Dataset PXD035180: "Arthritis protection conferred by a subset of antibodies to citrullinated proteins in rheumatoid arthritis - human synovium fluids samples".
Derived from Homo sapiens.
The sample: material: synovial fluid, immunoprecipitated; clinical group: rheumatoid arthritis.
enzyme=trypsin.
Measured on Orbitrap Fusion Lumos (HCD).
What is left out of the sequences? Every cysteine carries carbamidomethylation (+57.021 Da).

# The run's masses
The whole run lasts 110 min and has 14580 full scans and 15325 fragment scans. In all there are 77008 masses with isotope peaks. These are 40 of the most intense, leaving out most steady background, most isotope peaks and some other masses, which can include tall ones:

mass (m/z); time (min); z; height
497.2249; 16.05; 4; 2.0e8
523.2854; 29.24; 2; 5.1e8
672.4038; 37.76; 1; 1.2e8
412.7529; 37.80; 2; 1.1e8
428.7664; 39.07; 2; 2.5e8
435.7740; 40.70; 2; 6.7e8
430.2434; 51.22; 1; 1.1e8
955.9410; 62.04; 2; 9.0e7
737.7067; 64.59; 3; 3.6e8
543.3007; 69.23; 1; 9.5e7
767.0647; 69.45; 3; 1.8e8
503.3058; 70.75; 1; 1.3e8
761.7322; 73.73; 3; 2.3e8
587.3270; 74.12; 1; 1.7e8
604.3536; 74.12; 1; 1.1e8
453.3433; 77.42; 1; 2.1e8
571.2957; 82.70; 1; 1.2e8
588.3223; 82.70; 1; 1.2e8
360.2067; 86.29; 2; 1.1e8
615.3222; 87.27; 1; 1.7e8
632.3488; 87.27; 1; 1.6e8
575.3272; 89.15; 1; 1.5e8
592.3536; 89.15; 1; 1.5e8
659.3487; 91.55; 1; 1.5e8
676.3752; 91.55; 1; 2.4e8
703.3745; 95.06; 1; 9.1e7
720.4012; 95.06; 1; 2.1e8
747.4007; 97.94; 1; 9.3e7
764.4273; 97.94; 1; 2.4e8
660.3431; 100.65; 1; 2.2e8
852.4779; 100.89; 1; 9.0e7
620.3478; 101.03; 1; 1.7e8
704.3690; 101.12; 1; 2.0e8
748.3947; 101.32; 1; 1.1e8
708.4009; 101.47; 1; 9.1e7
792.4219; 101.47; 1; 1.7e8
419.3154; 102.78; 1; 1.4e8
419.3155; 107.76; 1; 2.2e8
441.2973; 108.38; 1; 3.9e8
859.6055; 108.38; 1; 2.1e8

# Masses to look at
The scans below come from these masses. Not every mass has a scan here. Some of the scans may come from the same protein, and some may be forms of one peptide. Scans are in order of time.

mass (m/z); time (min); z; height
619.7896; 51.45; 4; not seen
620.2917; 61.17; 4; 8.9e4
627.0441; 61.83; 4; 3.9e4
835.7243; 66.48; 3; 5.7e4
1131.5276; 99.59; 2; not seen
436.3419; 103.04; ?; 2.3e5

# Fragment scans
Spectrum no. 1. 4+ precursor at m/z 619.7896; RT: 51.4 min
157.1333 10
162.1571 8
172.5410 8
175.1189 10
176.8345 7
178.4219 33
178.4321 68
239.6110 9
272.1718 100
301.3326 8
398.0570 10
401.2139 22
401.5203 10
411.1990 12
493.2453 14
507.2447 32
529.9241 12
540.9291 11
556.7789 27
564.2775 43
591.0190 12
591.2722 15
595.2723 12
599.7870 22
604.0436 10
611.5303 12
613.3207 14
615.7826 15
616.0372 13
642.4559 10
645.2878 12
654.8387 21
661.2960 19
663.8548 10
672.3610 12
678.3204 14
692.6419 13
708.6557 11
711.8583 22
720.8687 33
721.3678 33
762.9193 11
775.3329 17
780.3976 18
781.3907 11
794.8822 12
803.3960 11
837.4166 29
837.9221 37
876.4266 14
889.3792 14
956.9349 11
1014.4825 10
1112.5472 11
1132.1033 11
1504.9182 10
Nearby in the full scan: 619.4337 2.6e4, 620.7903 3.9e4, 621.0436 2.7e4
Proposed peptide: DQTIRFDHVITNM[Oxidation]NN[Ammonia-loss]NYEPR
Assignment confidence: 0.50
Next best: DQTIRFDHVITNM[Oxidation]NNN[Ammonia-loss]YEPR [0.20]; DQTIRFDHVITNM[Oxidation]N[Ammonia-loss]NNYEPR [0.10]
The doubt is over which residue is modified.
Assigned peaks under the best match:
  175.1189 y1
  272.1718 y2
  401.2139 y3
  507.2447 b8^2
  529.9241 b13^3
  556.7789 b9^2
  564.2775 y4
  613.3207 b10^2
  654.8387 b11-H2O^2
  661.2960 y5-NH3
  678.3204 y5
  692.6419 b17^3
  711.8583 b12-H2O^2
  720.8687 b12^2
  721.3678 b12^2 isotope
  775.3329 y6
  876.4266 b7
  889.3792 y7
  956.9349 b16^2
  1112.5472 b9

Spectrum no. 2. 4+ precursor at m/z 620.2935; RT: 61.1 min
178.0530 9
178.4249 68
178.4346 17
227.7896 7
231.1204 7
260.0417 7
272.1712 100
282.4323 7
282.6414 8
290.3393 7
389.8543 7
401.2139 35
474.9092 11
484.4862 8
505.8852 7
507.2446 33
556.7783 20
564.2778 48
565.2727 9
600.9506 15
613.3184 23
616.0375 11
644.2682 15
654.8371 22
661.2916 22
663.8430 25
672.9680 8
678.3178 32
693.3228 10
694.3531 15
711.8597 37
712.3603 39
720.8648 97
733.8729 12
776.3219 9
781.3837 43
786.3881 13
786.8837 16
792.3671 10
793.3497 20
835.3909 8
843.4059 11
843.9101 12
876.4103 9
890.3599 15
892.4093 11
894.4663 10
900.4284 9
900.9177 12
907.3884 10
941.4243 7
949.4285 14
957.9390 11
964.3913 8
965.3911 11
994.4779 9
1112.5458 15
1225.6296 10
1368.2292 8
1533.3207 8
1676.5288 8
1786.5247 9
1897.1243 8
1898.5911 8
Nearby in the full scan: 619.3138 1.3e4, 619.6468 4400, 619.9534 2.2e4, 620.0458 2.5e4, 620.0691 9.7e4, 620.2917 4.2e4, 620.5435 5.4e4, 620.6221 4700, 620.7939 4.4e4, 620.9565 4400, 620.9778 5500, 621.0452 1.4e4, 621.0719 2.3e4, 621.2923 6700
Proposed peptide: DQTIRFDHVITNMNN[Deamidated]NYEPR
Assignment confidence: 0.95
Assigned peaks:
  272.1712 y2
  282.6414 y4^2
  401.2139 y3
  507.2446 b8^2
  556.7783 b9^2
  564.2778 y4
  600.9506 b15^3
  613.3184 b10^2
  616.0375 precursor-NH3^4
  654.8371 b11-H2O^2
  661.2916 y5-NH3
  663.8430 b11^2
  678.3178 y5
  693.3228 b17^3
  711.8597 b12-H2O^2
  712.3603 b12-H2O^2 isotope
  720.8648 b12^2
  776.3219 y6-NH3
  786.3881 b13^2
  786.8837 b13^2 isotope
  793.3497 y6
  843.4059 b14^2
  843.9101 b14^2 isotope
  876.4103 b7
  890.3599 y7-NH3
  892.4093 b15-NH3^2
  900.9177 b15^2
  907.3884 y7
  949.4285 b16-NH3^2
  957.9390 b16^2
  1112.5458 b9
  1225.6296 b10

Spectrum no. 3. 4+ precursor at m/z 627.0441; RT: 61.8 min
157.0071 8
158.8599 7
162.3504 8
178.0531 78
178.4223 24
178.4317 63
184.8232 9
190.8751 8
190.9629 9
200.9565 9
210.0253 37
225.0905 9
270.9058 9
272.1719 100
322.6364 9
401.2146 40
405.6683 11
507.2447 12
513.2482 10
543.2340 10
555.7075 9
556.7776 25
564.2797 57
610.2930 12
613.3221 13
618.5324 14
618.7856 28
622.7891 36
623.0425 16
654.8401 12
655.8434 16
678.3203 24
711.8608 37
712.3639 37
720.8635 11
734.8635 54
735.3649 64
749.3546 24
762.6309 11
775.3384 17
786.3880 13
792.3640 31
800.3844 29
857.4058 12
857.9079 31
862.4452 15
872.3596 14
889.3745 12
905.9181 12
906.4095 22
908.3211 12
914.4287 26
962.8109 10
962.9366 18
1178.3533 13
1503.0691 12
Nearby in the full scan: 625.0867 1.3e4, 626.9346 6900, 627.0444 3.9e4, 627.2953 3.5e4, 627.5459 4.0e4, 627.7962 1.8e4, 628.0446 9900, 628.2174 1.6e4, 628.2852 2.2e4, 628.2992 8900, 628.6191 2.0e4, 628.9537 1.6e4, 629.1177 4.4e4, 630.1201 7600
Relative to scan 2, this peptide measures about 27.00 Da heavier. Shared peaks include that scan's b8^2, b9^2, b10^2, y2, y3, y4 and y5. Shifted by that mass, divided by the ion's charge: scan 2's b15^2 to 914.4287.
Proposed peptide: DQTIRFDHVIT[Formyl]NMNNNYEPR
Assignment confidence: 0.85
Assigned peaks:
  272.1719 y2
  401.2146 y3
  507.2447 b8^2
  556.7776 b9^2
  564.2797 y4
  613.3221 b10^2
  622.7891 precursor-NH3^4
  623.0425 precursor-NH3^4 isotope
  678.3203 y5
  734.8635 b12^2
  735.3649 b12^2 isotope
  775.3384 y6-NH3
  792.3640 y6
  800.3844 b13^2
  857.4058 b14^2
  889.3745 y7-NH3
  905.9181 b15-NH3^2
  906.4095 y7
  914.4287 b15^2
  962.9366 b16-NH3^2

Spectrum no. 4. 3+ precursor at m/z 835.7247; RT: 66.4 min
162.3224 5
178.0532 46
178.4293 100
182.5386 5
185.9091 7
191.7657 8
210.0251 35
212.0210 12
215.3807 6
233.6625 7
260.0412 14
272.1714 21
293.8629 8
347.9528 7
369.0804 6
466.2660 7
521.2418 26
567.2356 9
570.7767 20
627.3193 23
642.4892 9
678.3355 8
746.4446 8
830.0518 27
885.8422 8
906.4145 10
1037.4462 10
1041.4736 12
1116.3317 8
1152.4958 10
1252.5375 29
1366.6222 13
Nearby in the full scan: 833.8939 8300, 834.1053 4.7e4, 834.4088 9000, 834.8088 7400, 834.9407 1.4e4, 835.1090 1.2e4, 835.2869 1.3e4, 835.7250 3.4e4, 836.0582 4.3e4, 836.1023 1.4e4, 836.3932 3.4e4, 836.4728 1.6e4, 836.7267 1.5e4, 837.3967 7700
Proposed peptide: DQT[Formyl]IRFDHVITNMNNNYEPR
Assignment confidence: 0.25
Next best: [Formyl]-DQTIRFDHVITNMNNNYEPR [0.10]
The doubt is over which residue is modified.
Assigned peaks under the best match:
  272.1714 y2
  521.2418 b8^2
  570.7767 b9^2
  627.3193 b10^2
  830.0518 precursor-NH3^3
  906.4145 y7
  1037.4462 y8
  1041.4736 b8
  1252.5375 y10

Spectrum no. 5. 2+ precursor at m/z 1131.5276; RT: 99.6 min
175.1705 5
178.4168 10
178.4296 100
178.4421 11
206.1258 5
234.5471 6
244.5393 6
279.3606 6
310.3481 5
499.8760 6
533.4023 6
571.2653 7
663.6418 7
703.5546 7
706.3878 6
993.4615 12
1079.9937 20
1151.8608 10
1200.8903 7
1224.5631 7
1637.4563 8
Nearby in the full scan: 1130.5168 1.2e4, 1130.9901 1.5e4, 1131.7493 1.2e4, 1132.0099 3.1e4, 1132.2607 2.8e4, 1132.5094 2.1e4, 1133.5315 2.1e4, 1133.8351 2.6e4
Proposed peptide: no peptide assigned

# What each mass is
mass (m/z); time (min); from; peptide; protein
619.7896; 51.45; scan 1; DQTIRFDHVITNM[Oxidation]NN[Ammonia-loss]NYEPR (only a guess); C1QB, if the peptide is right
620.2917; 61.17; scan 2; DQTIRFDHVITNMNN[Deamidated]NYEPR; C1QB
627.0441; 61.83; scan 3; DQTIRFDHVIT[Formyl]NMNNNYEPR; C1QB
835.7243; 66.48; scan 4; DQT[Formyl]IRFDHVITNMNNNYEPR (only a guess); C1QB, if the peptide is right
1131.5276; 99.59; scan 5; not assigned; -
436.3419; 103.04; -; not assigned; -